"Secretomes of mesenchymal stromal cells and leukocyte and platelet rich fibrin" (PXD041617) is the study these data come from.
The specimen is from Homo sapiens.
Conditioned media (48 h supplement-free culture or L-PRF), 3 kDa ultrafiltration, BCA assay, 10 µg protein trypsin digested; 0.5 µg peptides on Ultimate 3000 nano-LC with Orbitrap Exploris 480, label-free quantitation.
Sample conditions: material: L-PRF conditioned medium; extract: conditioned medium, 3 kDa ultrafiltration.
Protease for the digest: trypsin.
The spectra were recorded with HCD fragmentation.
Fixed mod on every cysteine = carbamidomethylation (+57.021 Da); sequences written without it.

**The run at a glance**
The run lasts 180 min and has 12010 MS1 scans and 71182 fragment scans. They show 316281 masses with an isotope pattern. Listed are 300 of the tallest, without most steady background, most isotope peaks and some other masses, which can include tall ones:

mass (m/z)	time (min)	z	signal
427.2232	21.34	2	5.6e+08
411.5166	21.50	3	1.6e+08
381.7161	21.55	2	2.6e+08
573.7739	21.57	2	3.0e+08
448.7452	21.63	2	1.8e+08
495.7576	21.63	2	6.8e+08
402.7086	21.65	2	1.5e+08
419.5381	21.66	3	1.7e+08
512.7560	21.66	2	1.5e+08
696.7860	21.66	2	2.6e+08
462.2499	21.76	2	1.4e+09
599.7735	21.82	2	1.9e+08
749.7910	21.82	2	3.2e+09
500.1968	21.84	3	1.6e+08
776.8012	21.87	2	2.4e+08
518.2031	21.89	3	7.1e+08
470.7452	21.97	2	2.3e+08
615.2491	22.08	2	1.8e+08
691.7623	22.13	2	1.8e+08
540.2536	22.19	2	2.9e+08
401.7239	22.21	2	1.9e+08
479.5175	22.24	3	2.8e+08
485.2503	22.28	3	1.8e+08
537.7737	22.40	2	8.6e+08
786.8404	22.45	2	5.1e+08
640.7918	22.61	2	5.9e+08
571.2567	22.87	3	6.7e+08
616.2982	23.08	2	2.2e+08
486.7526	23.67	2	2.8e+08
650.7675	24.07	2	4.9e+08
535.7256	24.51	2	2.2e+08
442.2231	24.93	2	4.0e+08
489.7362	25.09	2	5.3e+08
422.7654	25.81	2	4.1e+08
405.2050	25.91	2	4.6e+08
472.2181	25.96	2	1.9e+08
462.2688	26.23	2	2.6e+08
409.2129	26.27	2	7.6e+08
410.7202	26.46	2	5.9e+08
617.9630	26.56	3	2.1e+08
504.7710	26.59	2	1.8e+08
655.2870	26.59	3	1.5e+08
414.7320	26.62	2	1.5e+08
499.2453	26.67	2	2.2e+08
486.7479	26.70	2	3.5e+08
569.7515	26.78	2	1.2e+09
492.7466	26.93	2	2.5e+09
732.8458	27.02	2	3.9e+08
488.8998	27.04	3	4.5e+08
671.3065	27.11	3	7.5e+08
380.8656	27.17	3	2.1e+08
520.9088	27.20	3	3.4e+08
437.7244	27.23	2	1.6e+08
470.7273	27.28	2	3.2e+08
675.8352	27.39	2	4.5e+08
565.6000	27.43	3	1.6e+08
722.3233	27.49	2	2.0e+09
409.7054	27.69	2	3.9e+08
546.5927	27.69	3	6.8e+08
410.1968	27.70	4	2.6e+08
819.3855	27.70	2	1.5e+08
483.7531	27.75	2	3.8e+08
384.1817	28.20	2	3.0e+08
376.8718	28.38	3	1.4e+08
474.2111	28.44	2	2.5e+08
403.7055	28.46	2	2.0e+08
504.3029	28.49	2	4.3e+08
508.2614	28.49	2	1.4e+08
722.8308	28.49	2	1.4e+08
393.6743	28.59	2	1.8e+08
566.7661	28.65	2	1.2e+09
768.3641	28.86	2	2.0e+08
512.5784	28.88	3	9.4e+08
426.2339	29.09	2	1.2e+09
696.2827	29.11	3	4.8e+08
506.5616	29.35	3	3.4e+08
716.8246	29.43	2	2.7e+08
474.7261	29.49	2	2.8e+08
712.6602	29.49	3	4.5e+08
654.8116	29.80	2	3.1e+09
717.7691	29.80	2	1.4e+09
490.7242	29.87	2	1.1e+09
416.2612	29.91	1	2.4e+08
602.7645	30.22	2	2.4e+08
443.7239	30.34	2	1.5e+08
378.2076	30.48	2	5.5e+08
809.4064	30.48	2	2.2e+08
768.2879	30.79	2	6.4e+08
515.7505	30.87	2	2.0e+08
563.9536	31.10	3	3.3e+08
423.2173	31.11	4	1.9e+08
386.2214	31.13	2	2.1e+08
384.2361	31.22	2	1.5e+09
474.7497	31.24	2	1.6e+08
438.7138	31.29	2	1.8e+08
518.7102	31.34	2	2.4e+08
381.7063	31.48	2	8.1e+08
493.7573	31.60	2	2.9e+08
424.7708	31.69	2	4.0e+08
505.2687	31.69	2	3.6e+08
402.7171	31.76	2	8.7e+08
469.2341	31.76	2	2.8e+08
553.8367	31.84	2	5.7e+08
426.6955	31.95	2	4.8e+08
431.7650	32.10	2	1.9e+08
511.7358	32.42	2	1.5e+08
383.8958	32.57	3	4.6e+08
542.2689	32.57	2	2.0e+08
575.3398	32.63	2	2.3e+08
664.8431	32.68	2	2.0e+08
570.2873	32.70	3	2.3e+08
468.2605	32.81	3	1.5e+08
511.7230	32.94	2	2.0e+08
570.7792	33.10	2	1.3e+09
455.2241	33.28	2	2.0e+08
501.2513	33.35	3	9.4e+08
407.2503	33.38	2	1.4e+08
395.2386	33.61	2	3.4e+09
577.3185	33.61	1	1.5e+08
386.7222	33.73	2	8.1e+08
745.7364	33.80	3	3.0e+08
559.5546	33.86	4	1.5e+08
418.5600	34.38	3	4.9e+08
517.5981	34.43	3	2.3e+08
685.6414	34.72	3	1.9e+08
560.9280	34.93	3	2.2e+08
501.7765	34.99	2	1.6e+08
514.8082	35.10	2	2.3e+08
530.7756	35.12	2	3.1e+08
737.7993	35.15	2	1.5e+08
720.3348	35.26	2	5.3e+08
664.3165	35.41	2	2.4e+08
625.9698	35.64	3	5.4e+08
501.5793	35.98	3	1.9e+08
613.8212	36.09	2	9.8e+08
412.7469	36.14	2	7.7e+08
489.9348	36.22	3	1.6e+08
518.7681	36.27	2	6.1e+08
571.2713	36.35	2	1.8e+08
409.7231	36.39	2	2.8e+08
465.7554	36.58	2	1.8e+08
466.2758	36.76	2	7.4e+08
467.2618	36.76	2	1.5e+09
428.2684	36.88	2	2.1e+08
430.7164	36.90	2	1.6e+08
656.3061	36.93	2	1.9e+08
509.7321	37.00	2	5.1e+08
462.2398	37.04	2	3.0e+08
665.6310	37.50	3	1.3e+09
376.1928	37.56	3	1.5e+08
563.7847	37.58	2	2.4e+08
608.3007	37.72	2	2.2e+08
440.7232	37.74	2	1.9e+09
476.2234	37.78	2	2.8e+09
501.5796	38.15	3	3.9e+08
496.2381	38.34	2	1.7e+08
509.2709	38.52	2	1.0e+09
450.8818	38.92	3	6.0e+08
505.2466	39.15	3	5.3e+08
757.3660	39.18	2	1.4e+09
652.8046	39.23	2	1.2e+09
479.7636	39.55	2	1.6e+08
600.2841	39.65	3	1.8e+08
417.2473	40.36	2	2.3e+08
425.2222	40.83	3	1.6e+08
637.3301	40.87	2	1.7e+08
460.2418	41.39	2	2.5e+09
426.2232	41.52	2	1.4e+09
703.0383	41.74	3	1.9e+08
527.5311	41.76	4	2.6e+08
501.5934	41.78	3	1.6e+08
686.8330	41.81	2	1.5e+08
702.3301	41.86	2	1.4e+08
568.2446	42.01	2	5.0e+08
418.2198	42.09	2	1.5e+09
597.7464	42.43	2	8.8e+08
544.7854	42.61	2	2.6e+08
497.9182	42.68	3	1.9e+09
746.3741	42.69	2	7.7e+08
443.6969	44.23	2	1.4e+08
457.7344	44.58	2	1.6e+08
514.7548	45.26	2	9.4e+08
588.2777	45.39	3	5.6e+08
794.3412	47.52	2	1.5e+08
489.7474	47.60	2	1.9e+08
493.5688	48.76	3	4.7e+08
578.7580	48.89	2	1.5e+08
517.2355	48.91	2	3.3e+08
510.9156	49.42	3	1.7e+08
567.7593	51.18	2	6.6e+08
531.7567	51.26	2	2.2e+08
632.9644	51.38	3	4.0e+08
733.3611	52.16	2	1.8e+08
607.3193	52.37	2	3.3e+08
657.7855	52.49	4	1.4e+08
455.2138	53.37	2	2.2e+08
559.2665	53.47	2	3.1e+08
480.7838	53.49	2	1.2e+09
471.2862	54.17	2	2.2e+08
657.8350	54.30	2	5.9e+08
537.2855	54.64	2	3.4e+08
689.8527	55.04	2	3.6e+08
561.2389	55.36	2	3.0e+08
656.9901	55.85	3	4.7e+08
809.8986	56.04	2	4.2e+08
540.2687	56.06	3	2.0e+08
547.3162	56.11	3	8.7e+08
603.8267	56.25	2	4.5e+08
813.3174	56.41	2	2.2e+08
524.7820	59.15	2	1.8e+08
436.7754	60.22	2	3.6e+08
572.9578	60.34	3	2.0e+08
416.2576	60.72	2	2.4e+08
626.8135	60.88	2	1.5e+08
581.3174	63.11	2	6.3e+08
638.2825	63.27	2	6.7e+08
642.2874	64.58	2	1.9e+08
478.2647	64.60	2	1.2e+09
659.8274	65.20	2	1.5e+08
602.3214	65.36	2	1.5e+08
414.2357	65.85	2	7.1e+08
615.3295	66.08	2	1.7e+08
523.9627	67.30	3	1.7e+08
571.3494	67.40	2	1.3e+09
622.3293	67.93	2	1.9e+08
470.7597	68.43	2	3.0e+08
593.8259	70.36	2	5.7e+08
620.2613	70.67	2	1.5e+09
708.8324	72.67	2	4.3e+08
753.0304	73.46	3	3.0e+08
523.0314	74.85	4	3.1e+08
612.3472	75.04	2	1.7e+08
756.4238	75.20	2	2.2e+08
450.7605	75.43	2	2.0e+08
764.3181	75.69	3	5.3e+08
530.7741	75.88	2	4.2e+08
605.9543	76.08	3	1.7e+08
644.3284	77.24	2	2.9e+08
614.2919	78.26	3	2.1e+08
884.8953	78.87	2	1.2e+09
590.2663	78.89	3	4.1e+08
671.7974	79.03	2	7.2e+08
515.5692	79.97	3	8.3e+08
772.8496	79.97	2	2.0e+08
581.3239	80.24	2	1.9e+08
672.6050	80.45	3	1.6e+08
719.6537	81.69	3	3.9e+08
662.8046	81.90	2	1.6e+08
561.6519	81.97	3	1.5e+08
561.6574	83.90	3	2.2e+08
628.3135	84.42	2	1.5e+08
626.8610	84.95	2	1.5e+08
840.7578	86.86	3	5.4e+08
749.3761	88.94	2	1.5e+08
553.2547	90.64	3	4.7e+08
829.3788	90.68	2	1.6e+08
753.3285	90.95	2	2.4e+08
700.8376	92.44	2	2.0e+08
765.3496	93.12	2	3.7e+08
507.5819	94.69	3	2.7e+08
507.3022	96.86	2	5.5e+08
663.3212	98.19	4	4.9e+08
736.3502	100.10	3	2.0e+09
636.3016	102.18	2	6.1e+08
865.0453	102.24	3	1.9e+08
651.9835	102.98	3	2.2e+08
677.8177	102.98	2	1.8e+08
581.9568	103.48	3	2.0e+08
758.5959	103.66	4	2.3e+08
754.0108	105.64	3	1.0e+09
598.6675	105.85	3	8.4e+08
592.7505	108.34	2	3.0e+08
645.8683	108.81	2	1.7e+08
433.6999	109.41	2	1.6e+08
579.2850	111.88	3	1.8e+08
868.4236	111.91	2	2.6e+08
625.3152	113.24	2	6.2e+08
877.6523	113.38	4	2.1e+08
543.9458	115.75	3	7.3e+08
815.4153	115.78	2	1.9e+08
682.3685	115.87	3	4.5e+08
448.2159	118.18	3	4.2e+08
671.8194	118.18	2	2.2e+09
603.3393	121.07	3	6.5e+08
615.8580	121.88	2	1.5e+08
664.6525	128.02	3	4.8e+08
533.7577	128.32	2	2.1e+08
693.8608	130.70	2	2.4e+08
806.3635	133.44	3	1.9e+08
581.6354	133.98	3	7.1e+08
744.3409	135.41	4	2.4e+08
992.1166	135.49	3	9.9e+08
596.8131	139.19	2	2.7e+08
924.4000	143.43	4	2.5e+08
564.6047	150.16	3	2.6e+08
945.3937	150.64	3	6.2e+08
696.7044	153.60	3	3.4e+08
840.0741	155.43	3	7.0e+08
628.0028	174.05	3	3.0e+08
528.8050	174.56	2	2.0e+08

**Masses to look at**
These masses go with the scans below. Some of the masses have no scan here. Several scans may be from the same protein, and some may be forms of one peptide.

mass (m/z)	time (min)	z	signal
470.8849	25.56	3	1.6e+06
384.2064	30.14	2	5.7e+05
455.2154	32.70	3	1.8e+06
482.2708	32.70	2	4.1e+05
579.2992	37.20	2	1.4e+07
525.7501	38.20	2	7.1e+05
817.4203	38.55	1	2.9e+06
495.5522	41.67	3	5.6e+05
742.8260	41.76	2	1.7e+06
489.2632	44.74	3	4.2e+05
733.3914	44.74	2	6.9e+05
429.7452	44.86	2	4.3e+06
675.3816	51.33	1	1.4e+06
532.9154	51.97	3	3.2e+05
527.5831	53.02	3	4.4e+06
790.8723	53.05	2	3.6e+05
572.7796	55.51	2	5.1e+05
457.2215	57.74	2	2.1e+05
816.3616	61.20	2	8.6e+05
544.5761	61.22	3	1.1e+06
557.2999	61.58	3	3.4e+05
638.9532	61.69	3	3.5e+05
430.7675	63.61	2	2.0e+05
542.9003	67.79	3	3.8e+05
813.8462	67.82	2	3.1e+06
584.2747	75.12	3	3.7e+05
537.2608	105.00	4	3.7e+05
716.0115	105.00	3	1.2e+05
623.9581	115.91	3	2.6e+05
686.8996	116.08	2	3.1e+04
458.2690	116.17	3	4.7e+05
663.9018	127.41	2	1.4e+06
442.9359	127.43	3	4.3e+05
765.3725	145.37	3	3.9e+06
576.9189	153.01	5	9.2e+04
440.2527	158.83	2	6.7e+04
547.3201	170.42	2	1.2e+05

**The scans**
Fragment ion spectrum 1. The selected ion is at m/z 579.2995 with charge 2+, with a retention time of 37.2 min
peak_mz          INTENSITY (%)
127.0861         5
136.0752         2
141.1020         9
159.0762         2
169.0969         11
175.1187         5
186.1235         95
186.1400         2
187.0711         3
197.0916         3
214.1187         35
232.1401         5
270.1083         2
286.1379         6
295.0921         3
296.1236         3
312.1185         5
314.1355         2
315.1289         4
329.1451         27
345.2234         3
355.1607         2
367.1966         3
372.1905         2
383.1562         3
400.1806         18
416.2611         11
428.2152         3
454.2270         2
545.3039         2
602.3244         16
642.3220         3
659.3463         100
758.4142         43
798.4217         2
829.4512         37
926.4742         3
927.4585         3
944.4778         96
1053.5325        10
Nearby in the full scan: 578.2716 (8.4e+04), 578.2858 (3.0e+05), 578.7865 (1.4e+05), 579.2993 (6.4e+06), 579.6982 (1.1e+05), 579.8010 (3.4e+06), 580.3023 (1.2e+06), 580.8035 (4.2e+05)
Fragment matches: 159.0762 DA-CO internal; 175.1187 y(1); 186.1235 a(2); 187.0711 DA internal; 197.0916 b(2)-NH3; 214.1187 b(2); 232.1401 y(2); 286.1379 VDA internal; 312.1185 b(3)-NH3; 315.1289 GGEA internal; 329.1451 b(3); 345.2234 y(3); 383.1562 b(4)-NH3; 400.1806 b(4); 416.2611 y(4); 545.3039 y(5); 602.3244 y(6); 642.3220 y(7)-NH3; 659.3463 y(7); 758.4142 y(8); 829.4512 y(9); 927.4585 y(10)-NH3; 944.4778 y(10)
Interpretation: NVDAVGGEALGR (prob. 99%)
From: Hemoglobin subunit delta (HBD, P02042) (or a close relative)

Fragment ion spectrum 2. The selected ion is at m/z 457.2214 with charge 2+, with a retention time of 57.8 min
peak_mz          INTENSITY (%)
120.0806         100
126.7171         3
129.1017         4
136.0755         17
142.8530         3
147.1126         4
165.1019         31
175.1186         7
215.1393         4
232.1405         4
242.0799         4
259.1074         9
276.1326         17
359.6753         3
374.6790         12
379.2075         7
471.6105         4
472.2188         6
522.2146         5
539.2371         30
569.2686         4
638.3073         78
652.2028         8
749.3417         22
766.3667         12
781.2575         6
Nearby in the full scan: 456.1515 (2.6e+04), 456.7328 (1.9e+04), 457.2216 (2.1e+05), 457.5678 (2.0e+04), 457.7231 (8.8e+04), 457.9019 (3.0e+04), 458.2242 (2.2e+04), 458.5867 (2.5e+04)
Fragment matches: 120.0806 imm. F; 175.1186 y(1); 232.1405 y(2); 259.1074 b(2)-NH3; 276.1326 b(2); 379.2075 y(3); 522.2146 y(4)-NH3; 539.2371 y(4); 638.3073 y(5); 749.3417 y(6)-NH3; 766.3667 y(6)
Interpretation: FQVCFGR (prob. 99%)
From: Galectin-10 (CLC, Q05315)

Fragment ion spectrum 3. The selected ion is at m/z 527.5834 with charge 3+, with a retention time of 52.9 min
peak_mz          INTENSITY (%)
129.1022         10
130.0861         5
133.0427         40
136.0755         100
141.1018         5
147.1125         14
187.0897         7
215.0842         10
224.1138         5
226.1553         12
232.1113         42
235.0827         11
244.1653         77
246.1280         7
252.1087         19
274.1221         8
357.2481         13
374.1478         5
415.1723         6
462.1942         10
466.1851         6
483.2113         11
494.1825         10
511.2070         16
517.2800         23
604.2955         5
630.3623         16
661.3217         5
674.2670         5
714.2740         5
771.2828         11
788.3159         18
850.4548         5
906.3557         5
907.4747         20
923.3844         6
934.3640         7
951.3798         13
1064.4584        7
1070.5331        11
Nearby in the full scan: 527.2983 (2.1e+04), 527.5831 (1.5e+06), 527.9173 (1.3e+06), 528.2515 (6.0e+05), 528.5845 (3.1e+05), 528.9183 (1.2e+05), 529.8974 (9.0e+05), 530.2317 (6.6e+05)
Fragment matches: 129.1022 y(1)-H2O; 130.0861 y(1)-NH3; 133.0427 a(1); 136.0755 imm. Y; 147.1125 y(1); 224.1138 NH-CO internal; 226.1553 y(2)-H2O; 232.1113 a(2); 244.1653 y(2); 246.1280 LC-CO internal; 252.1087 NH internal; 274.1221 LC internal; 357.2481 y(3); 374.1478 b(3); 415.1723 NHY internal; 483.2113 a(4); 494.1825 b(4)-NH3; 511.2070 b(4); 517.2800 y(4); 604.2955 y(10)++; 630.3623 y(5); 661.3217 y(11)++; 674.2670 b(5); 714.2740 b(6)-NH3; 771.2828 b(7)-NH3; 788.3159 b(7); 850.4548 y(7); 907.4747 y(8); 923.3844 a(8); 951.3798 b(8); 1064.4584 b(9); 1070.5331 y(9)
Interpretation: CVNHYGGYLCLPK (prob. 99%)
From: EGF-containing fibulin-like extracellular matrix protein 1 (EFEMP1, Q12805)

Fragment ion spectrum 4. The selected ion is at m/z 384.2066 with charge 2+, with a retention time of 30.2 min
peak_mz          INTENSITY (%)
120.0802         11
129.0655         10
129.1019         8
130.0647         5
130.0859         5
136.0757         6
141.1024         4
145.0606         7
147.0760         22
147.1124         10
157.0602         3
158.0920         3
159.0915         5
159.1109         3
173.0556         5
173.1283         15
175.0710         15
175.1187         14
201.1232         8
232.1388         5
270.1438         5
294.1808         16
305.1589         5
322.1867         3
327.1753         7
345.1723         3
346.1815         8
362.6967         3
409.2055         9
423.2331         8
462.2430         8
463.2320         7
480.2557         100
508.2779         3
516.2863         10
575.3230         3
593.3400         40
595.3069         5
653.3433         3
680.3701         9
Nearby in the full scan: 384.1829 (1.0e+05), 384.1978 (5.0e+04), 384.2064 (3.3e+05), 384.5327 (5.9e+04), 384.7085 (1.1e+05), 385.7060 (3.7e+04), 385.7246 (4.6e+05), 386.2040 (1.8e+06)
Fragment matches: 120.0802 imm. F; 147.0760 a(2); 157.0602 b(2)-H2O; 158.0920 y(1)-NH3; 173.1283 SI-CO internal; 175.0710 b(2); 175.1187 y(1); 201.1232 SI internal; 270.1438 b(3)-H2O; 305.1589 y(2)-NH3; 322.1867 y(2); 345.1723 b(4); 423.2331 y(3); 462.2430 y(4)-H2O; 463.2320 y(4)-NH3; 480.2557 y(4); 575.3230 y(5)-H2O; 593.3400 y(5); 680.3701 y(6)
Interpretation: SSIGTFR (prob. 99%)
From: EGF-containing fibulin-like extracellular matrix protein 1 (EFEMP1, Q12805)

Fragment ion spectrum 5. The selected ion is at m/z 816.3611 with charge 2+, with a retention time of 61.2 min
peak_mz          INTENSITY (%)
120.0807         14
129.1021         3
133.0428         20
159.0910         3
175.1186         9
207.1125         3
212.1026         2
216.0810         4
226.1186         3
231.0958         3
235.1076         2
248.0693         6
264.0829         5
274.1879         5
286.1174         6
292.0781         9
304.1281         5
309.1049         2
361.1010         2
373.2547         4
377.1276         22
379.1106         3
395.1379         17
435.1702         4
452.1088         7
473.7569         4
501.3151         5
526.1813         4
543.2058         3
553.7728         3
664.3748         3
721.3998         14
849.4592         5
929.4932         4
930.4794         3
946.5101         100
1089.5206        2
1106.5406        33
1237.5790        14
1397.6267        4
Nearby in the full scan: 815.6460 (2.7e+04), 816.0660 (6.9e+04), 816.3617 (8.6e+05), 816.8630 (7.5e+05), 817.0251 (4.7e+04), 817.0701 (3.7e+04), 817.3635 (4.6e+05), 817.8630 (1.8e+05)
Fragment matches: 120.0807 imm. F; 133.0428 imm. C(cam); 175.1186 y(1); 207.1125 a(2); 226.1186 PQ internal; 235.1076 b(2); 248.0693 SC internal; 264.0829 CM-CO internal; 274.1879 y(2); 292.0781 CM internal; 361.1010 SCM-H2O internal; 373.2547 y(3); 377.1276 b(3)-H2O; 379.1106 SCM internal; 395.1379 b(3); 452.1088 CMC internal; 473.7569 y(8)++; 501.3151 y(4); 526.1813 b(4); 553.7728 y(9)++; 664.3748 y(5); 721.3998 y(6); 849.4592 y(7); 929.4932 y(8)-NH3; 946.5101 y(8); 1089.5206 y(9)-NH3; 1106.5406 y(9); 1237.5790 y(10); 1397.6267 y(11)
Interpretation: FSCMCPQGYQVVR (prob. 99%)
From: EGF-containing fibulin-like extracellular matrix protein 1 (EFEMP1, Q12805)

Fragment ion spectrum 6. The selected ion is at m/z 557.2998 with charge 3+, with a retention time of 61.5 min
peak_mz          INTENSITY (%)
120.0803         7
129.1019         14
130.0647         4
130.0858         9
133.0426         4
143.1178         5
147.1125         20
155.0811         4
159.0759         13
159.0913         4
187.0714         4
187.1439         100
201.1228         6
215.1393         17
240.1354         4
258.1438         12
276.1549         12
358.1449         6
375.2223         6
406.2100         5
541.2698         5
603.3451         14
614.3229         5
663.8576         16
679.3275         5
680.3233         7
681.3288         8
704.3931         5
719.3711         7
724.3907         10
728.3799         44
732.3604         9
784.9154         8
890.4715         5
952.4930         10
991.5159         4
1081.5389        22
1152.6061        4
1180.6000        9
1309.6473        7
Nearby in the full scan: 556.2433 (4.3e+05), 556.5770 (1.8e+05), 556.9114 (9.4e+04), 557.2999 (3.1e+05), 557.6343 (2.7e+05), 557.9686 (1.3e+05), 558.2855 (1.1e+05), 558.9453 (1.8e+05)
Fragment matches: 129.1019 y(1)-H2O; 130.0858 y(1)-NH3; 147.1125 y(1); 187.1439 a(2); 215.1393 b(2); 258.1438 y(2)-H2O; 276.1549 y(2); 358.1449 PME internal; 375.2223 y(3); 614.3229 y(10)++; 663.8576 y(11)++; 719.3711 y(12)-H2O++; 732.3604 y(6); 784.9154 y(13)++
Interpretation: TLEVERPLPMEVEK (prob. 98%)
From: Hepatoma-derived growth factor (HDGF, P51858)

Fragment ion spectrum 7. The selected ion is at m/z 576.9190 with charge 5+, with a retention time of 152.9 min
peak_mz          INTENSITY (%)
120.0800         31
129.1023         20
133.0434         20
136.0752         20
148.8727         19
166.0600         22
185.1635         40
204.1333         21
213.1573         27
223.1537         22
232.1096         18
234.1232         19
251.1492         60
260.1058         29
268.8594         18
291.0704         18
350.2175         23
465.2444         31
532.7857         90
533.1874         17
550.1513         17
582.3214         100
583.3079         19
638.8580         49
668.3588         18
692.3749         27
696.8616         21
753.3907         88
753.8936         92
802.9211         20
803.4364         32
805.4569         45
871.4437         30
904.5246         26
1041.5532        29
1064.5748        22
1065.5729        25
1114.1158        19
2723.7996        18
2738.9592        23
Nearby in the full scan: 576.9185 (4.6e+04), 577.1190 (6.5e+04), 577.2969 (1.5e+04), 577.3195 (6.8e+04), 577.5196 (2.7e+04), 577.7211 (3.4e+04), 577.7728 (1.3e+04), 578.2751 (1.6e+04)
Fragment matches: 120.0800 imm. F; 129.1023 y(1)-H2O; 133.0434 imm. C(cam); 185.1635 VL-CO internal; 204.1333 y(2); 213.1573 VL internal; 223.1537 a(2); 232.1096 VC-CO internal; 251.1492 b(2); 260.1058 VC internal; 350.2175 b(3); 465.2444 b(4); 532.7857 y(9)++; 582.3214 y(10)++; 638.8580 y(11)++; 692.3749 y(6); 753.3907 b(13)++; 753.8936 b(13)++ M+1; 802.9211 b(14)++; 805.4569 y(7); 904.5246 y(8); 1064.5748 y(9); 1065.5729 y(9) M+1
Interpretation: LHVDPENFRLLGNVLVCVLARNFGK (prob. 90%)
From: Hemoglobin subunit delta (HBD, P02042) (or a close relative)

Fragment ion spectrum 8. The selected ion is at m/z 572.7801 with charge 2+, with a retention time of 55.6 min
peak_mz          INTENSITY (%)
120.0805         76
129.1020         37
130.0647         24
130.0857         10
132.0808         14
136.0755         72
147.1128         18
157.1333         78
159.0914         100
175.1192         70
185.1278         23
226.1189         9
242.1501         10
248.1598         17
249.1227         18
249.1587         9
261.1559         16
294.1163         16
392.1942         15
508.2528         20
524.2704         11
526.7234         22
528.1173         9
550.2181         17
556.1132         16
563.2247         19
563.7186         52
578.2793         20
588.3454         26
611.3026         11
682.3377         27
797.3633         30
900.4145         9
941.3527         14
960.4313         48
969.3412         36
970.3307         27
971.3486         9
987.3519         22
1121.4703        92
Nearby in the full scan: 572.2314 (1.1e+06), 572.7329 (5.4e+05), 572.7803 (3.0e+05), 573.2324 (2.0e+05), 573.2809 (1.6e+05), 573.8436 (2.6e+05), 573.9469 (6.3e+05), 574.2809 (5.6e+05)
Fragment matches: 120.0805 imm. F; 129.1020 y(1)-H2O; 130.0857 y(1)-NH3; 136.0755 imm. Y; 147.1128 y(1); 157.1333 a(2); 185.1278 b(2); 248.1598 y(2); 524.2704 y(4); 611.3026 y(5); 682.3377 y(6); 797.3633 y(7); 960.4313 y(8)
Interpretation: ALYDASFETK (prob. 99%)
From: Destrin (DSTN, P60981)

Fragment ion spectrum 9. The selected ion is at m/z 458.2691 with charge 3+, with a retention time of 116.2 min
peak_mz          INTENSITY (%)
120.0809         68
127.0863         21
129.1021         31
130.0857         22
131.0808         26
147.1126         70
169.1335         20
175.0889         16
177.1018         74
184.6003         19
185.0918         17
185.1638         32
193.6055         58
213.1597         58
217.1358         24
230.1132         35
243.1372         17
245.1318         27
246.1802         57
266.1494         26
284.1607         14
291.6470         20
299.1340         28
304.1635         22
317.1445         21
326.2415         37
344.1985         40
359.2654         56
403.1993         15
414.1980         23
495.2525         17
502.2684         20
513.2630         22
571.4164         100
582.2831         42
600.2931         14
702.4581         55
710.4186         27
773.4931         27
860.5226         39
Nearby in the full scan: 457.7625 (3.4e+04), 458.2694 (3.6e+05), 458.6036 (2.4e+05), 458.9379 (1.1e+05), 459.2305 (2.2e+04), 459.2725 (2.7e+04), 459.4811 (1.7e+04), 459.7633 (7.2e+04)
Fragment matches: 129.1021 y(1)-H2O; 130.0857 y(1)-NH3; 147.1126 y(1); 185.0918 SP internal; 185.1638 LV-CO internal; 213.1597 LV internal; 217.1358 ML-CO internal; 230.1132 b(2); 245.1318 ML internal; 246.1802 y(2); 266.1494 SPV-H2O internal; 284.1607 SPV internal; 299.1340 b(3)-H2O; 317.1445 b(3); 326.2415 LVL internal; 344.1985 MLV internal; 359.2654 y(3); 403.1993 SAML internal; 414.1980 b(4); 495.2525 b(5)-H2O; 513.2630 b(5); 571.4164 y(5); 582.2831 b(6)-H2O; 600.2931 b(6); 702.4581 y(6); 773.4931 y(7); 860.5226 y(8)
Interpretation: QTSPVSAMLVLVK (prob. 99%)
From: EGF-containing fibulin-like extracellular matrix protein 1 (EFEMP1, Q12805)

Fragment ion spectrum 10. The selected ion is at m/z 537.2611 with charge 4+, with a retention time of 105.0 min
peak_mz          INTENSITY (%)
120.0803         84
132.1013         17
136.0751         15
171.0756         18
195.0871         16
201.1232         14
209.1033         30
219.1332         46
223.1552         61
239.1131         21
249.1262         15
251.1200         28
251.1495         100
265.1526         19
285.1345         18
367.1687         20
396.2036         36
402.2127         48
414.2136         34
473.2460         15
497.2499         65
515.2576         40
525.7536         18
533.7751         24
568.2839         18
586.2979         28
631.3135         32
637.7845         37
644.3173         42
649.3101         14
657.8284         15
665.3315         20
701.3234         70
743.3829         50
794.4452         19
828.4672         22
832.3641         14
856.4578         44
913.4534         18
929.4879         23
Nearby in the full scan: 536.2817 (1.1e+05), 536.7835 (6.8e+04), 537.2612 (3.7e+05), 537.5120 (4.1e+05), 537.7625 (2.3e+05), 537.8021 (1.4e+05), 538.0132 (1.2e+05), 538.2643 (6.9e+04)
Fragment matches: 120.0803 imm. F; 136.0751 imm. Y; 195.0871 HG internal; 209.1033 AH internal; 223.1552 a(2); 239.1131 TH internal; 249.1262 b(4)-H2O++; 251.1495 b(2); 265.1526 y(2); 285.1345 HF internal; 367.1687 SAAH internal; 396.2036 b(3)-H2O; 402.2127 y(3); 414.2136 b(3); 473.2460 y(4); 497.2499 b(4)-H2O; 515.2576 b(4); 533.7751 y(10)++; 568.2839 b(5)-H2O; 586.2979 b(5); 631.3135 y(6); 637.7845 b(11)++; 649.3101 y(12)-NH3++; 657.8284 y(12)++; 701.3234 b(6); 832.3641 b(7); 929.4879 y(9)
Interpretation: HLYTADMFTHGIQSAAHFV (prob. 99%)
From: Thioredoxin domain-containing protein 5 (TXNDC5, Q8NBS9)

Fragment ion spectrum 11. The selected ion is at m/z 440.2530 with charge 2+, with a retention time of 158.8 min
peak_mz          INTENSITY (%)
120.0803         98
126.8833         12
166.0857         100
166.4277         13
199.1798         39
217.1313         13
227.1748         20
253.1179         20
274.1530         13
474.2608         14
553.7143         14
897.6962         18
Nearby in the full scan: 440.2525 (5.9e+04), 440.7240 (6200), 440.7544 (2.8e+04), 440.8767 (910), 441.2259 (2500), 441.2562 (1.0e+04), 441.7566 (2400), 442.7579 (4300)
Fragment matches: 120.0803 imm. F; 166.0857 y(1); 199.1798 a(2); 227.1748 b(2); 253.1179 y(2)
Interpretation: IIVGPFSF (prob. 65%)
From: EGF-containing fibulin-like extracellular matrix protein 1 (EFEMP1, Q12805), if the peptide is right

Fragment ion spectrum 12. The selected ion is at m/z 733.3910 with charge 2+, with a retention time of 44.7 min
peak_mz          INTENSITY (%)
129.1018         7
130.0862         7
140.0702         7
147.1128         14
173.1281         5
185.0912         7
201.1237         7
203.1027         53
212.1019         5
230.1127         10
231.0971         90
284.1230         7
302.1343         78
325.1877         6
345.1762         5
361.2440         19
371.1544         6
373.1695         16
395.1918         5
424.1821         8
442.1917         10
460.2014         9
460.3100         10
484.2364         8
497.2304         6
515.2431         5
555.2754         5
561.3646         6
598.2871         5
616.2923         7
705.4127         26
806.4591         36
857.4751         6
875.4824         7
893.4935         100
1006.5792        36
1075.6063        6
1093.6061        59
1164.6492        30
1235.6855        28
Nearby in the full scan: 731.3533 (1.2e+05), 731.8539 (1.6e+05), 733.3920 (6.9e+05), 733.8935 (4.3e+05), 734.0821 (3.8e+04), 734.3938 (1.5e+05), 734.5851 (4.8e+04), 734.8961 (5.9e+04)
Fragment matches: 129.1018 y(1)-H2O; 130.0862 y(1)-NH3; 147.1128 y(1); 173.1281 SL-CO internal; 201.1237 SL internal; 203.1027 a(2); 212.1019 AAS-H2O internal; 230.1127 AAS internal; 231.0971 b(2); 284.1230 b(3)-H2O; 302.1343 b(3); 345.1762 a(4); 361.2440 y(3); 373.1695 b(4); 442.1917 b(5)-H2O; 460.2014 b(5); 460.3100 y(4); 555.2754 b(6)-H2O; 561.3646 y(5); 705.4127 y(7); 806.4591 y(8); 875.4824 y(9)-H2O; 893.4935 y(9); 1006.5792 y(10); 1075.6063 y(11)-H2O; 1093.6061 y(11); 1164.6492 y(12); 1235.6855 y(13)
Interpretation: TEAASLSTGSTVTIK (prob. 99%)
From: Galectin-10 (CLC, Q05315)

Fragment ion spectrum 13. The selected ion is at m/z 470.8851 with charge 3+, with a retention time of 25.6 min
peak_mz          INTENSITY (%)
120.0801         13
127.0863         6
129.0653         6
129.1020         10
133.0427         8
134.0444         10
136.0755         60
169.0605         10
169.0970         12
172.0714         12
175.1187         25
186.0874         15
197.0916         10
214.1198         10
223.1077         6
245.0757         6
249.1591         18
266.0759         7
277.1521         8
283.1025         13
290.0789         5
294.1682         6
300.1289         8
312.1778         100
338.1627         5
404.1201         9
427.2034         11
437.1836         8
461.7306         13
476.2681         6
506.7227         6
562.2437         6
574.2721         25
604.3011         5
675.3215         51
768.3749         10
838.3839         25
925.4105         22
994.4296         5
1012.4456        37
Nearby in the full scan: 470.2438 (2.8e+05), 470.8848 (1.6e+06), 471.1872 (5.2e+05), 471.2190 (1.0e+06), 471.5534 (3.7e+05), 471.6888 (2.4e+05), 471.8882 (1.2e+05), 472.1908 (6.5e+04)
Fragment matches: 120.0801 imm. F; 136.0755 imm. Y; 172.0714 NG internal; 175.1187 y(1); 186.0874 GQ internal; 197.0916 b(2)-NH3; 214.1198 b(2); 294.1682 y(2)-H2O; 300.1289 NGQ internal; 312.1778 y(2); 338.1627 y(5)++; 427.2034 y(3); 506.7227 y(8)++; 562.2437 y(9)-NH3++; 574.2721 y(4); 675.3215 y(5); 838.3839 y(6); 925.4105 y(7); 994.4296 y(8)-H2O; 1012.4456 y(8)
Interpretation: VNGQSSYTFDHR (prob. 99%)
From: Galectin-10 (CLC, Q05315)

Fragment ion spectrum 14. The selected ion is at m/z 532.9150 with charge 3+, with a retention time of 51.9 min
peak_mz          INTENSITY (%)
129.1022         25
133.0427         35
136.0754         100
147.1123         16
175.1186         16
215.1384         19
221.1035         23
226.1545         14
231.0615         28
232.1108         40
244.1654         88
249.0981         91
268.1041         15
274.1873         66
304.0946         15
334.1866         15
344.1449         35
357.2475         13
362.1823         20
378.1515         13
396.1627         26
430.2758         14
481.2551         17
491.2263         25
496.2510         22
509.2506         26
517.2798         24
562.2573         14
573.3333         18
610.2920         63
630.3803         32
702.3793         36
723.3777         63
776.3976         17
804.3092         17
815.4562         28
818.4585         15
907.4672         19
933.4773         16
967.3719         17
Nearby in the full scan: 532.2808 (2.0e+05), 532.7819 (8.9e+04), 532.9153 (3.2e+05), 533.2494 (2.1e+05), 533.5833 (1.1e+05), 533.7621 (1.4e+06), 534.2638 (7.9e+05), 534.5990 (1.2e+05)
Compared with scan 3, this peptide measures about 15.99 Da heavier. The peaks in common include scan 3's y(1), y(2), y(3), y(4) and y(8). Moved by the same mass: scan 3's b(7) to 804.3092, b(8) to 967.3719.
Fragment matches: 129.1022 y(1)-H2O; 133.0427 a(1); 136.0754 imm. Y; 147.1123 y(1); 226.1545 y(2)-H2O; 232.1108 a(2); 244.1654 y(2); 357.2475 y(3); 517.2798 y(4); 776.3976 y(6)-NH3; 804.3092 b(7); 907.4672 y(8); 967.3719 b(8)
Interpretation: CVNH(ox)YGGYLCLPK (prob. 70%)
From: EGF-containing fibulin-like extracellular matrix protein 1 (EFEMP1, Q12805), if the peptide is right

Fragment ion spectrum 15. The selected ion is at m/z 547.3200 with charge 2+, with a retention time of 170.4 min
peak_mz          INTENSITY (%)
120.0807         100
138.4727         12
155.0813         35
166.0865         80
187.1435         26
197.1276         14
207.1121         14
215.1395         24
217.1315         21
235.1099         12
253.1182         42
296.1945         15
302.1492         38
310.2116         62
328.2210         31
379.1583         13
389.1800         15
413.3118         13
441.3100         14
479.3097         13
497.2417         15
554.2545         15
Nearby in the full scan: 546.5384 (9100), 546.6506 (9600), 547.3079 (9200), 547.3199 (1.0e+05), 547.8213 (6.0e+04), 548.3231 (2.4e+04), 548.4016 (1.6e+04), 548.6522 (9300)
Fragment matches: 120.0807 imm. F; 155.0813 GP internal; 166.0865 y(1); 187.1435 a(2); 197.1276 b(2)-H2O; 215.1395 b(2); 235.1099 y(2)-H2O; 253.1182 y(2); 302.1492 GPF internal; 310.2116 b(3)-H2O; 328.2210 b(3); 389.1800 GPFS internal; 413.3118 a(4); 441.3100 b(4); 497.2417 y(4); 554.2545 y(5)
Interpretation: LTIIVGPFSF (prob. 99%)
From: EGF-containing fibulin-like extracellular matrix protein 1 (EFEMP1, Q12805)

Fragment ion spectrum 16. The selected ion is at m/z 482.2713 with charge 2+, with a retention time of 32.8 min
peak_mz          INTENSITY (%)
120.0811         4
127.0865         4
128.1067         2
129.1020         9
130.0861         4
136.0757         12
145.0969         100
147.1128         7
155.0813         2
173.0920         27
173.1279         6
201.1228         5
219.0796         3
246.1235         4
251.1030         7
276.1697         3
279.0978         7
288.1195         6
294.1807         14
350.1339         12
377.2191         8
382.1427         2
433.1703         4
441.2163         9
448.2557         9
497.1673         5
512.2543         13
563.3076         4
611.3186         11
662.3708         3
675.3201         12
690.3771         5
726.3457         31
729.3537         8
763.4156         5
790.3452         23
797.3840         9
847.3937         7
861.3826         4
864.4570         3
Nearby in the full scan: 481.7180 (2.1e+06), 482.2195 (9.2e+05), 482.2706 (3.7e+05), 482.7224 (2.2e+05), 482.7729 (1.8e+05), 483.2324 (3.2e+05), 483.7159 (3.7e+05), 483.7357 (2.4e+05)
Fragment matches: 129.1020 y(1)-H2O; 130.0861 y(1)-NH3; 147.1128 y(1); 173.1279 a(2); 201.1228 b(2); 563.3076 y(5); 662.3708 y(6); 763.4156 y(7); 864.4570 y(8)
Interpretation: VTTVSDLTK (prob. 90%)
From: Tyrosine-protein phosphatase non-receptor type substrate 1 (SIRPA, P78324) (or a close relative)

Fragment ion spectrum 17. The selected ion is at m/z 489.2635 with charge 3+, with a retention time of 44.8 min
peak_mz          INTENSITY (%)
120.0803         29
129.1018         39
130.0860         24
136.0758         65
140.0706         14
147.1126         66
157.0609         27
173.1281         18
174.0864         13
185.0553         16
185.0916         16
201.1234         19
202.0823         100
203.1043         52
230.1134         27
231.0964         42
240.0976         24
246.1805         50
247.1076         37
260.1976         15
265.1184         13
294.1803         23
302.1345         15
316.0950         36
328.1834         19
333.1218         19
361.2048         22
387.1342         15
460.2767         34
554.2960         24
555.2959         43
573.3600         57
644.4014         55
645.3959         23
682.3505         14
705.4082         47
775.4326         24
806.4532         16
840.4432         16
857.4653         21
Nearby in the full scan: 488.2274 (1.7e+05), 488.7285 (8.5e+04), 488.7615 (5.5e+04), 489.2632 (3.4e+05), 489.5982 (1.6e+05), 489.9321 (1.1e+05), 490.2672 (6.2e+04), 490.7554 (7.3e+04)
The same neutral mass as scan 12, at another charge and at about the same time. Shared peaks include that scan's b(2), b(3), y(1), y(7) and y(8).
Fragment matches: 129.1018 y(1)-H2O; 130.0860 y(1)-NH3; 147.1126 y(1); 203.1043 a(2); 230.1134 AAS internal; 231.0964 b(2); 260.1976 y(2); 302.1345 b(3); 705.4082 y(7); 806.4532 y(8)
Interpretation: TEAASLSTGSTVTIK (prob. 90%)
From: Galectin-10 (CLC, Q05315)

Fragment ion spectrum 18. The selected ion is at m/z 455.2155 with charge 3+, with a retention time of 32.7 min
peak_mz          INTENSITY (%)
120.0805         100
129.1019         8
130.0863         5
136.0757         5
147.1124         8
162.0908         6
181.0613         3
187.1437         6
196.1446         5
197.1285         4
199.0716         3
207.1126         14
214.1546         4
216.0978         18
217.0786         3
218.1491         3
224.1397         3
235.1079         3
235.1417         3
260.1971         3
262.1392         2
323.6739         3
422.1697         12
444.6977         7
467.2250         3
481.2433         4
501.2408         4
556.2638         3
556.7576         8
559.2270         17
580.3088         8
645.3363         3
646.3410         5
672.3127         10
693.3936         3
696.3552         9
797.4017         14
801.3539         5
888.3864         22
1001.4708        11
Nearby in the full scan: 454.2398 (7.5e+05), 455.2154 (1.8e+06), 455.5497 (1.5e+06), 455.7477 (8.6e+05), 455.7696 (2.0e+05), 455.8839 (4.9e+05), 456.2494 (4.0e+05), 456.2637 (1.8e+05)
Fragment matches: 120.0805 imm. F; 129.1019 y(1)-H2O; 130.0863 y(1)-NH3; 147.1124 y(1); 207.1126 a(2); 216.0978 SQ internal; 235.1079 b(2); 262.1392 y(2); 422.1697 y(3); 444.6977 y(7)++; 467.2250 SELH internal; 501.2408 y(8)++; 556.2638 y(9)-H2O++; 556.7576 y(9)-NH3++; 559.2270 y(4); 672.3127 y(5); 801.3539 y(6); 888.3864 y(7); 1001.4708 y(8)
Interpretation: FSQLSELHCDK (prob. 99%)
From: Hemoglobin subunit delta (HBD, P02042) (or a close relative)

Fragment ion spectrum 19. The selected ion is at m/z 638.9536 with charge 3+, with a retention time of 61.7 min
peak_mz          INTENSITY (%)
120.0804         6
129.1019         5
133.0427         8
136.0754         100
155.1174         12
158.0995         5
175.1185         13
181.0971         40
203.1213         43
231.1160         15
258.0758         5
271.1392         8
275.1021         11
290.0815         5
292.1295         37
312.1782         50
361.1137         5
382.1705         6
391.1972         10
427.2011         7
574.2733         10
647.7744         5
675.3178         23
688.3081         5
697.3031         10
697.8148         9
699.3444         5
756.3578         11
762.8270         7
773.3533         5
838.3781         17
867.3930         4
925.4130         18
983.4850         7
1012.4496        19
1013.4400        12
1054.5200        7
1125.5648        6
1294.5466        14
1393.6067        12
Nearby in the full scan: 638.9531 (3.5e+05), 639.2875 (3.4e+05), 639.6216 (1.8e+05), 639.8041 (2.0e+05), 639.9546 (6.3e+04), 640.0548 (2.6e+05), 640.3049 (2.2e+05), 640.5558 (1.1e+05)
Fragment matches: 120.0804 imm. F; 136.0754 imm. Y; 175.1185 y(1); 203.1213 VM-CO internal; 231.1160 VM internal; 275.1021 b(2)-NH3; 292.1295 b(2); 312.1782 y(2); 382.1705 VN(-nh3)GQ internal; 391.1972 b(3); 427.2011 y(3); 574.2733 y(4); 647.7744 y(11)++; 675.3178 y(5); 688.3081 y(12)-H2O++; 697.3031 y(12)++; 762.8270 y(13)++; 838.3781 y(6); 867.3930 y(15)-H2O++; 925.4130 y(7); 1012.4496 y(8); 1294.5466 y(11); 1393.6067 y(12)
Interpretation: YQVMVN(-nh3)GQSSYTFDHR (prob. 45%) or YQVMVNGQ(-nh3)SSYTFDHR (prob. 25%)
From: Galectin-10 (CLC, Q05315), if the peptide is right

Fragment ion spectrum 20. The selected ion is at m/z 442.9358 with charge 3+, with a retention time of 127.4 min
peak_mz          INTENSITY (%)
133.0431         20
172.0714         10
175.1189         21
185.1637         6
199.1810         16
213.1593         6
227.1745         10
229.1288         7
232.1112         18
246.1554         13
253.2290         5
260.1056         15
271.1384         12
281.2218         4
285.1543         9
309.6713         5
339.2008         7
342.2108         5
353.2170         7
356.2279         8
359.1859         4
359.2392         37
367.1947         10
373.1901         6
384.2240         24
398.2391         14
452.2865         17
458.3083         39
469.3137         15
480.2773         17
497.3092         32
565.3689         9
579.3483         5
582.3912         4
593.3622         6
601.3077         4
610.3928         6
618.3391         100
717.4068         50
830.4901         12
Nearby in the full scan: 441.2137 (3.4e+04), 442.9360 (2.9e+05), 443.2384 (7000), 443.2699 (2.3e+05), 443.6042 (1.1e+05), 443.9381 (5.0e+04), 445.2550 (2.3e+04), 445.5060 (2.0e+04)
Fragment matches: 133.0431 imm. C(cam); 172.0714 GN internal; 175.1189 y(1); 185.1637 VL-CO internal; 199.1810 a(2); 213.1593 VL internal; 227.1745 b(2); 229.1288 y(2)-NH3; 232.1112 VC-CO internal; 246.1554 y(2); 260.1056 VC internal; 271.1384 GNV internal; 285.1543 LGN internal; 309.6713 y(5)++; 342.2108 y(3)-NH3; 359.2392 y(3); 373.1901 LVC internal; 384.2240 LGNV internal; 398.2391 b(4); 458.3083 y(4); 469.3137 a(5); 480.2773 b(5)-NH3; 497.3092 b(5); 593.3622 b(6)-NH3; 601.3077 y(5)-NH3; 610.3928 b(6); 618.3391 y(5); 717.4068 y(6); 830.4901 y(7)
Interpretation: LLGNVLVCVLAR (prob. 99%)
From: Hemoglobin subunit delta (HBD, P02042) (or a close relative)

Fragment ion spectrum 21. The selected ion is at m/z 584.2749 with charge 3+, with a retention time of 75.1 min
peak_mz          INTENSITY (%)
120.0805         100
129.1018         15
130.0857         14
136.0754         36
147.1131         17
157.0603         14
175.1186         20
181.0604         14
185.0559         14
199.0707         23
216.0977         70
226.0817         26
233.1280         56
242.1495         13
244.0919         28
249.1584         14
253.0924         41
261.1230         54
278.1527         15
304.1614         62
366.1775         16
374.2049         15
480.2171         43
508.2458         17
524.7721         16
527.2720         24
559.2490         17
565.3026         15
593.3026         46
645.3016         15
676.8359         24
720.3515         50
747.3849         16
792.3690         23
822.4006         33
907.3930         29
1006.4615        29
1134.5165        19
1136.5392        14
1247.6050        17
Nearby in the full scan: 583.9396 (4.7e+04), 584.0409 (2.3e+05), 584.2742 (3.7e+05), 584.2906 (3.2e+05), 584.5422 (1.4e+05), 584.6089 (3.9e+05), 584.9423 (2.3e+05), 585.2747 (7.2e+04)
Fragment matches: 120.0805 imm. F; 129.1018 y(1)-H2O; 130.0857 y(1)-NH3; 136.0754 imm. Y; 147.1131 y(1); 216.0977 a(2); 226.0817 b(2)-H2O; 242.1495 LQ internal; 244.0919 b(2); 261.1230 y(2)-NH3; 278.1527 y(2); 374.2049 PYL internal; 508.2458 y(4); 559.2490 y(9)-NH3++; 645.3016 y(5); 792.3690 y(6); 907.3930 y(7); 1006.4615 y(8); 1134.5165 y(9); 1247.6050 y(10)
Interpretation: NEPYLQVDFHTEMK (prob. 99%)
From: Galectin-10 (CLC, Q05315)

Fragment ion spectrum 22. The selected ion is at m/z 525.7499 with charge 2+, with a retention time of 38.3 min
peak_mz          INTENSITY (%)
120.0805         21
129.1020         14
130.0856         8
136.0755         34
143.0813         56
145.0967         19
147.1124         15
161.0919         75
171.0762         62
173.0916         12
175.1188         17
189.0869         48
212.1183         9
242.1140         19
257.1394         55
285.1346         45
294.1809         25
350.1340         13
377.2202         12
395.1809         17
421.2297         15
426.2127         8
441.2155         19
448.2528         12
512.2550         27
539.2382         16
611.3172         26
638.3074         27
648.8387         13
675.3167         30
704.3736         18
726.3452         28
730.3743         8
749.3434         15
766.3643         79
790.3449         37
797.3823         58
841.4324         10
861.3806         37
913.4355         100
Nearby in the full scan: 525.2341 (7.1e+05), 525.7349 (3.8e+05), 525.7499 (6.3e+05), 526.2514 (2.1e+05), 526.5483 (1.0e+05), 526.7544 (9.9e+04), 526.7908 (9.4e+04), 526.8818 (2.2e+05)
Compared with scan 2, the neutral mass is about 137.06 Da heavier. Recurring here: that scan's y(1), y(4), y(5) and y(6).
Fragment matches: 120.0805 imm. F; 175.1188 y(1); 257.1394 a(2); 285.1346 b(2); 395.1809 b(3)-H2O; 539.2382 y(4); 638.3074 y(5); 749.3434 y(6)-NH3; 766.3643 y(6); 913.4355 y(7)
Interpretation: HFQVCFGR (prob. 99%)
From: Galectin-10 (CLC, Q05315)

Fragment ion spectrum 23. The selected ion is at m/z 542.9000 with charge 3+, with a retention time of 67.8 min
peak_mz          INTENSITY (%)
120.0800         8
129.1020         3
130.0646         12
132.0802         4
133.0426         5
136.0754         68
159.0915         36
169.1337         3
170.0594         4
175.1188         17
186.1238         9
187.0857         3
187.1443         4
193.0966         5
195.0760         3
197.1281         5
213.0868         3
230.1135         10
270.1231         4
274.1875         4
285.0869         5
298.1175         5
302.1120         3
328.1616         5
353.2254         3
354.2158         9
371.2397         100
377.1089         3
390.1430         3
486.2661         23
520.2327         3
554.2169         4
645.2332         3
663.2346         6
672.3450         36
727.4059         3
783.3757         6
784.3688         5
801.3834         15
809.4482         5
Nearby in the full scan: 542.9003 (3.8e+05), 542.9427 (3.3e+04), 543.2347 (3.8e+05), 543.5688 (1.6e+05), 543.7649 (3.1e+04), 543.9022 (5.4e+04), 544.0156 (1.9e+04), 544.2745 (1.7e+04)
Fragment matches: 133.0426 imm. C(cam); 136.0754 imm. Y; 159.0915 imm. W; 169.1337 PV-CO internal; 175.1188 y(1); 186.1238 y(3)++; 197.1281 PV internal; 213.0868 b(2)-NH3; 230.1135 b(2); 274.1875 y(2); 302.1120 WD internal; 328.1616 y(5)-NH3++; 354.2158 y(3)-NH3; 371.2397 y(3); 377.1089 CTD internal; 390.1430 b(3); 486.2661 y(4); 645.2332 b(6)-H2O; 663.2346 b(6); 672.3450 y(5); 783.3757 y(6)-H2O; 784.3688 y(6)-NH3; 801.3834 y(6)
Interpretation: TQCTDGYEWDPVR (prob. 99%)
From: EGF-containing fibulin-like extracellular matrix protein 1 (EFEMP1, Q12805)

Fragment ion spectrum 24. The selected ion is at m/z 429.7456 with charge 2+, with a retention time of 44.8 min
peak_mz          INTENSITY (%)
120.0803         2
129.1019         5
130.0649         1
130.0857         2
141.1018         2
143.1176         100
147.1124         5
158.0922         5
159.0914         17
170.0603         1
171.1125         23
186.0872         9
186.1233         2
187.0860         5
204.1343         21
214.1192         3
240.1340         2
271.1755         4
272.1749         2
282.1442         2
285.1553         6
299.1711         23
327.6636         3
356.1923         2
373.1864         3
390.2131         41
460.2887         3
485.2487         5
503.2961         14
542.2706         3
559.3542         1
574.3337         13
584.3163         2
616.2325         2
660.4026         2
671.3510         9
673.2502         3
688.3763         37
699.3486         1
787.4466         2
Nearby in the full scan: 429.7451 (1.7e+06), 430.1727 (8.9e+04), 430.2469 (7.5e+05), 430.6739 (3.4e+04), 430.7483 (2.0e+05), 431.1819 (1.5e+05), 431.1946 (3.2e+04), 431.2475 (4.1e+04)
Fragment matches: 129.1019 y(1)-H2O; 130.0857 y(1)-NH3; 143.1176 a(2); 147.1124 y(1); 158.0922 NA-CO internal; 159.0914 imm. W; 171.1125 b(2); 186.0872 NA internal; 186.1233 y(2)-H2O; 204.1343 y(2); 214.1192 VN internal; 285.1553 b(3); 299.1711 NAL internal; 356.1923 b(4); 373.1864 y(3)-NH3; 390.2131 y(3); 485.2487 NALW internal; 503.2961 y(4); 574.3337 y(5); 671.3510 y(6)-NH3; 688.3763 y(6); 787.4466 y(7)
Interpretation: AVNALWGK (prob. 99%)
From: Hemoglobin subunit delta (HBD, P02042) (or a close relative)

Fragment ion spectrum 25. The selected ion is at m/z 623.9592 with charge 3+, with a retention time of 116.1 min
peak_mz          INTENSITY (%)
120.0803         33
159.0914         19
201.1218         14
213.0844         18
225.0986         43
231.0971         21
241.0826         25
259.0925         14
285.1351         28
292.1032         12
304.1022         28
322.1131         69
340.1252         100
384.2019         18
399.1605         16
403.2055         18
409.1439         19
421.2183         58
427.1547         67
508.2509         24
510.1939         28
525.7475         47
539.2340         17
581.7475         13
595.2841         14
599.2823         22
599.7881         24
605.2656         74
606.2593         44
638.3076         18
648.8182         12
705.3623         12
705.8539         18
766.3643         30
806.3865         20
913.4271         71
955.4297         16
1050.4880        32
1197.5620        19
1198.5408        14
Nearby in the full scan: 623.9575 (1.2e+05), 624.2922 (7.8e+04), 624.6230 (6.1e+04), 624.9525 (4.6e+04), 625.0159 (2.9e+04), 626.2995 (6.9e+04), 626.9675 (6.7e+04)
Relative to scan 22, this peptide measures about 819.37 Da heavier. Shared peaks include scan 22's y(4), y(5), y(6) and y(7).
Fragment matches: 120.0803 imm. F; 231.0971 a(2); 241.0826 b(2)-H2O; 259.0925 b(2); 384.2019 VFH internal; 525.7475 y(8)++; 539.2340 y(4); 599.2823 y(9)++; 599.7881 y(9)++ M+1; 638.3076 y(5); 648.8182 y(10)++; 705.3623 y(11)++; 766.3643 y(6); 806.3865 y(13)++; 913.4271 y(7); 1050.4880 y(8); 1197.5620 y(9)
Interpretation: EESDIVFHFQVCFGR (prob. 99%)
From: Galectin-10 (CLC, Q05315)

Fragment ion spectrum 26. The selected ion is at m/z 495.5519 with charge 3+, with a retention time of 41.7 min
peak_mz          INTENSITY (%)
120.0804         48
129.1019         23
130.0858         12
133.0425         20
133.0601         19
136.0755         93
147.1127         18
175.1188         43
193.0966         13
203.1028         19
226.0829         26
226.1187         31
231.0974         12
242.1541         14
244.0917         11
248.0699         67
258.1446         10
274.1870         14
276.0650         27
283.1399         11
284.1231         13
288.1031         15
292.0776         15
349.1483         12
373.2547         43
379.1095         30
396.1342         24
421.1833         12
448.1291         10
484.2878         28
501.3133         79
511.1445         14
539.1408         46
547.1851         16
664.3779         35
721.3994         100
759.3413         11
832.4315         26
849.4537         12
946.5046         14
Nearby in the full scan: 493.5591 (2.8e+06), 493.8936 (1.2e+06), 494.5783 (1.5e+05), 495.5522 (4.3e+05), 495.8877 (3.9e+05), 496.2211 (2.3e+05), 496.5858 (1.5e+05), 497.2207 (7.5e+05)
Relative to scan 5, the neutral mass is about 147.07 Da lighter. Shared peaks include scan 5's y(1), y(2), y(3), y(4), y(5), y(6), y(7) and y(8). Moved by the same mass: that scan's b(3) to 248.0699 (b(2) here), b(4) to 379.1095 (b(3) here).
Fragment matches: 133.0425 imm. C(cam); 136.0755 imm. Y; 175.1188 y(1); 226.1187 PQ internal; 248.0699 b(2); 274.1870 y(2); 283.1399 PQG internal; 292.0776 CM internal; 349.1483 QGY internal; 373.2547 y(3); 379.1095 b(3); 484.2878 y(4)-NH3; 501.3133 y(4); 511.1445 a(4); 539.1408 b(4); 664.3779 y(5); 721.3994 y(6); 832.4315 y(7)-NH3; 849.4537 y(7); 946.5046 y(8)
Interpretation: SCMCPQGYQVVR (prob. 99%)
From: EGF-containing fibulin-like extracellular matrix protein 1 (EFEMP1, Q12805)

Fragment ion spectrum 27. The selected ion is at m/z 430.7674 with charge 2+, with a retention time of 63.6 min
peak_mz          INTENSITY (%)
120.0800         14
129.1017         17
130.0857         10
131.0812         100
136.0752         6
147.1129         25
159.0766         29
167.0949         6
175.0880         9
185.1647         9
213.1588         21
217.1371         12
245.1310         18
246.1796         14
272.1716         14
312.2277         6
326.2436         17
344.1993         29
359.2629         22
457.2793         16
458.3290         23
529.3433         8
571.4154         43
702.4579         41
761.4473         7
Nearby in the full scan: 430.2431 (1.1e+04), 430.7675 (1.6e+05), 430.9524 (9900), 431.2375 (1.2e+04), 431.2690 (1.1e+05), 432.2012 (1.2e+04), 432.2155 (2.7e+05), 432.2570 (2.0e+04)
Relative to scan 9, the neutral mass is about 512.27 Da lighter. Recurring here: that scan's y(1), y(2), y(3), y(5) and y(6).
Fragment matches: 129.1017 y(1)-H2O; 130.0857 y(1)-NH3; 131.0812 a(2); 147.1129 y(1); 159.0766 b(2); 185.1647 LV-CO internal; 213.1588 LV internal; 217.1371 ML-CO internal; 245.1310 ML internal; 246.1796 y(2); 312.2277 VLV internal; 326.2436 LVL internal; 344.1993 MLV internal; 359.2629 y(3); 457.2793 MLVL internal; 458.3290 y(4); 571.4154 y(5); 702.4579 y(6)
Interpretation: SAMLVLVK (prob. 99%)
From: EGF-containing fibulin-like extracellular matrix protein 1 (EFEMP1, Q12805)

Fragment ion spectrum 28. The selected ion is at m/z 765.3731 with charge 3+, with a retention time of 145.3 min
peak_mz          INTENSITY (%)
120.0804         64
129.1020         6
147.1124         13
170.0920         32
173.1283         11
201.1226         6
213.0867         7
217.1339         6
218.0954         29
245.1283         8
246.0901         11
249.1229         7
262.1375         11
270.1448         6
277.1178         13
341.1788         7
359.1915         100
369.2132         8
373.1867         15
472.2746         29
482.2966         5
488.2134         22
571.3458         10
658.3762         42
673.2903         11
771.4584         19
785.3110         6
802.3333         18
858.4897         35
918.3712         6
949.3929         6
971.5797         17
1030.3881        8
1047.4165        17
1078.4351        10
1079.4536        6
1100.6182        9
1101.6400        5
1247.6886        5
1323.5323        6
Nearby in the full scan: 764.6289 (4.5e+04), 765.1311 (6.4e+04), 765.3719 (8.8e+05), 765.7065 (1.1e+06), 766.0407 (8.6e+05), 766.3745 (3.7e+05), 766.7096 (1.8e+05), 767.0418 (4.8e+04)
Fragment matches: 120.0804 imm. F; 129.1020 y(1)-H2O; 147.1124 y(1); 173.1283 LS-CO internal; 201.1226 LS internal; 213.0867 PD internal; 217.1339 PF-CO internal; 218.0954 a(2); 245.1283 PF internal; 246.0901 b(2); 249.1229 EF-CO internal; 262.1375 y(2); 277.1178 EF internal; 341.1788 y(3)-H2O; 359.1915 y(3); 373.1867 PFQ internal; 472.2746 y(4); 488.2134 PFQD internal; 571.3458 y(5); 658.3762 y(6); 673.2903 PFQDGQ internal; 771.4584 y(7); 858.4897 y(8); 918.3712 b(8); 971.5797 y(9); 1030.3881 b(9)-NH3; 1047.4165 b(9); 1100.6182 y(10); 1247.6886 y(11); 1323.5323 b(11)
Interpretation: NMPFQDGQEFELSISVLPDK (prob. 99%)
From: Galectin-10 (CLC, Q05315)

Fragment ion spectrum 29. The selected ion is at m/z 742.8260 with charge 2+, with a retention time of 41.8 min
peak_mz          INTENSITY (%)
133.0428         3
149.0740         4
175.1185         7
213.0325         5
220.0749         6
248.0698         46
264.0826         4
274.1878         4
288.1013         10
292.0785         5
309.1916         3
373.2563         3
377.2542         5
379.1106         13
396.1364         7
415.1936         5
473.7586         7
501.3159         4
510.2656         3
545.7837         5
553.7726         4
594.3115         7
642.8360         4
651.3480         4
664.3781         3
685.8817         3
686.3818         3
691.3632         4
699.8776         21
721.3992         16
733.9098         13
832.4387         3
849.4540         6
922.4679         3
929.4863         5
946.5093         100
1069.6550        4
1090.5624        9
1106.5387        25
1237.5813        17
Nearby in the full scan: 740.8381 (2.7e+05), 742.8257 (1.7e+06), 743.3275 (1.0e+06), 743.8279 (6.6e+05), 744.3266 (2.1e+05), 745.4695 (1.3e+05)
The same neutral mass as scan 26, at another charge and at about the same time. Recurring here: scan 26's y(1), y(2), y(3), y(4), y(5), y(6), y(7) and y(8).
Fragment matches: 133.0428 imm. C(cam); 175.1185 y(1); 220.0749 a(2); 248.0698 b(2); 264.0826 CM-CO internal; 274.1878 y(2); 292.0785 CM internal; 373.2563 y(3); 379.1106 b(3); 473.7586 y(8)++; 501.3159 y(4); 553.7726 y(9)++; 664.3781 y(5); 721.3992 y(6); 832.4387 y(7)-NH3; 849.4540 y(7); 929.4863 y(8)-NH3; 946.5093 y(8); 1106.5387 y(9); 1237.5813 y(10)
Interpretation: SCMCPQGYQVVR (prob. 99%)
From: EGF-containing fibulin-like extracellular matrix protein 1 (EFEMP1, Q12805)

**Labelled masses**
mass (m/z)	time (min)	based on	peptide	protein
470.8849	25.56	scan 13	VNGQSSYTFDHR	CLC
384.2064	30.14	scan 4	SSIGTFR	EFEMP1
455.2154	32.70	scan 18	FSQLSELHCDK	HBD (or a close relative)
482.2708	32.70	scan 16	VTTVSDLTK	SIRPA (or a close relative)
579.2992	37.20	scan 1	NVDAVGGEALGR	HBD (or a close relative)
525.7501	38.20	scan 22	HFQVCFGR	CLC
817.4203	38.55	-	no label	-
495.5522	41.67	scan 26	SCMCPQGYQVVR	EFEMP1
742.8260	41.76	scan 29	SCMCPQGYQVVR	EFEMP1
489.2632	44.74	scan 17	TEAASLSTGSTVTIK	CLC
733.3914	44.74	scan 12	TEAASLSTGSTVTIK	CLC
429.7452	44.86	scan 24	AVNALWGK	HBD (or a close relative)
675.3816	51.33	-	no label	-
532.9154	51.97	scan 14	CVNH(ox)YGGYLCLPK (uncertain)	EFEMP1, if the peptide is right
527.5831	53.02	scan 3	CVNHYGGYLCLPK	EFEMP1
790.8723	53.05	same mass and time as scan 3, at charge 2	CVNHYGGYLCLPK	EFEMP1
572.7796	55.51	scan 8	ALYDASFETK	DSTN
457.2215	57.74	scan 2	FQVCFGR	CLC
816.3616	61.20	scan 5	FSCMCPQGYQVVR	EFEMP1
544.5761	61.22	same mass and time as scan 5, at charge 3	FSCMCPQGYQVVR	EFEMP1
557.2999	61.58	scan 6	TLEVERPLPMEVEK	HDGF
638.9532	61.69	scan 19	YQVMVN(-nh3)GQSSYTFDHR (only a guess)	CLC, if the peptide is right
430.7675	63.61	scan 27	SAMLVLVK	EFEMP1
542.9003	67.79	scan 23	TQCTDGYEWDPVR	EFEMP1
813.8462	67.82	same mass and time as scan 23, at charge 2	TQCTDGYEWDPVR	EFEMP1
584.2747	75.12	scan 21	NEPYLQVDFHTEMK	CLC
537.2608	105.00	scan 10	HLYTADMFTHGIQSAAHFV	TXNDC5
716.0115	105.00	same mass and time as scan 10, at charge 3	HLYTADMFTHGIQSAAHFV	TXNDC5
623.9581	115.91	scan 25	EESDIVFHFQVCFGR	CLC
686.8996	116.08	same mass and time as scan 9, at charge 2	QTSPVSAMLVLVK	EFEMP1
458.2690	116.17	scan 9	QTSPVSAMLVLVK	EFEMP1
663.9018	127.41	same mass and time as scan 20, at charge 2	LLGNVLVCVLAR	HBD (or a close relative)
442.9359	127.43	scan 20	LLGNVLVCVLAR	HBD (or a close relative)
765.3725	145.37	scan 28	NMPFQDGQEFELSISVLPDK	CLC
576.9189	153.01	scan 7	LHVDPENFRLLGNVLVCVLARNFGK	HBD (or a close relative)
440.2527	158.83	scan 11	IIVGPFSF (uncertain)	EFEMP1, if the peptide is right
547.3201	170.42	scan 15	LTIIVGPFSF	EFEMP1

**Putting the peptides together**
- Scans 1, 7, 18, 20 and 24: 5 peptides of Hemoglobin subunit delta (HBD, P02042). These scans cover residues 11-18, 20-31 and 86-121 of its 147 residues.
- Scans 2, 12, 13, 17, 21, 22, 25 and 28: 7 peptides of Galectin-10 (CLC, Q05315). These scans cover residues 9-23, 32-60, 80-99 and 104-115 of its 142 residues. Scan 19 may belong here too.
- Scans 3, 4, 5, 9, 15, 23, 26, 27 and 29: 8 peptides of EGF-containing fibulin-like extracellular matrix protein 1 (EFEMP1, Q12805). These scans cover residues 27-39, 61-73, 316-328, 441-453, 471-477 and 484-493 of its 493 residues. Scans 11 and 14 may belong here too.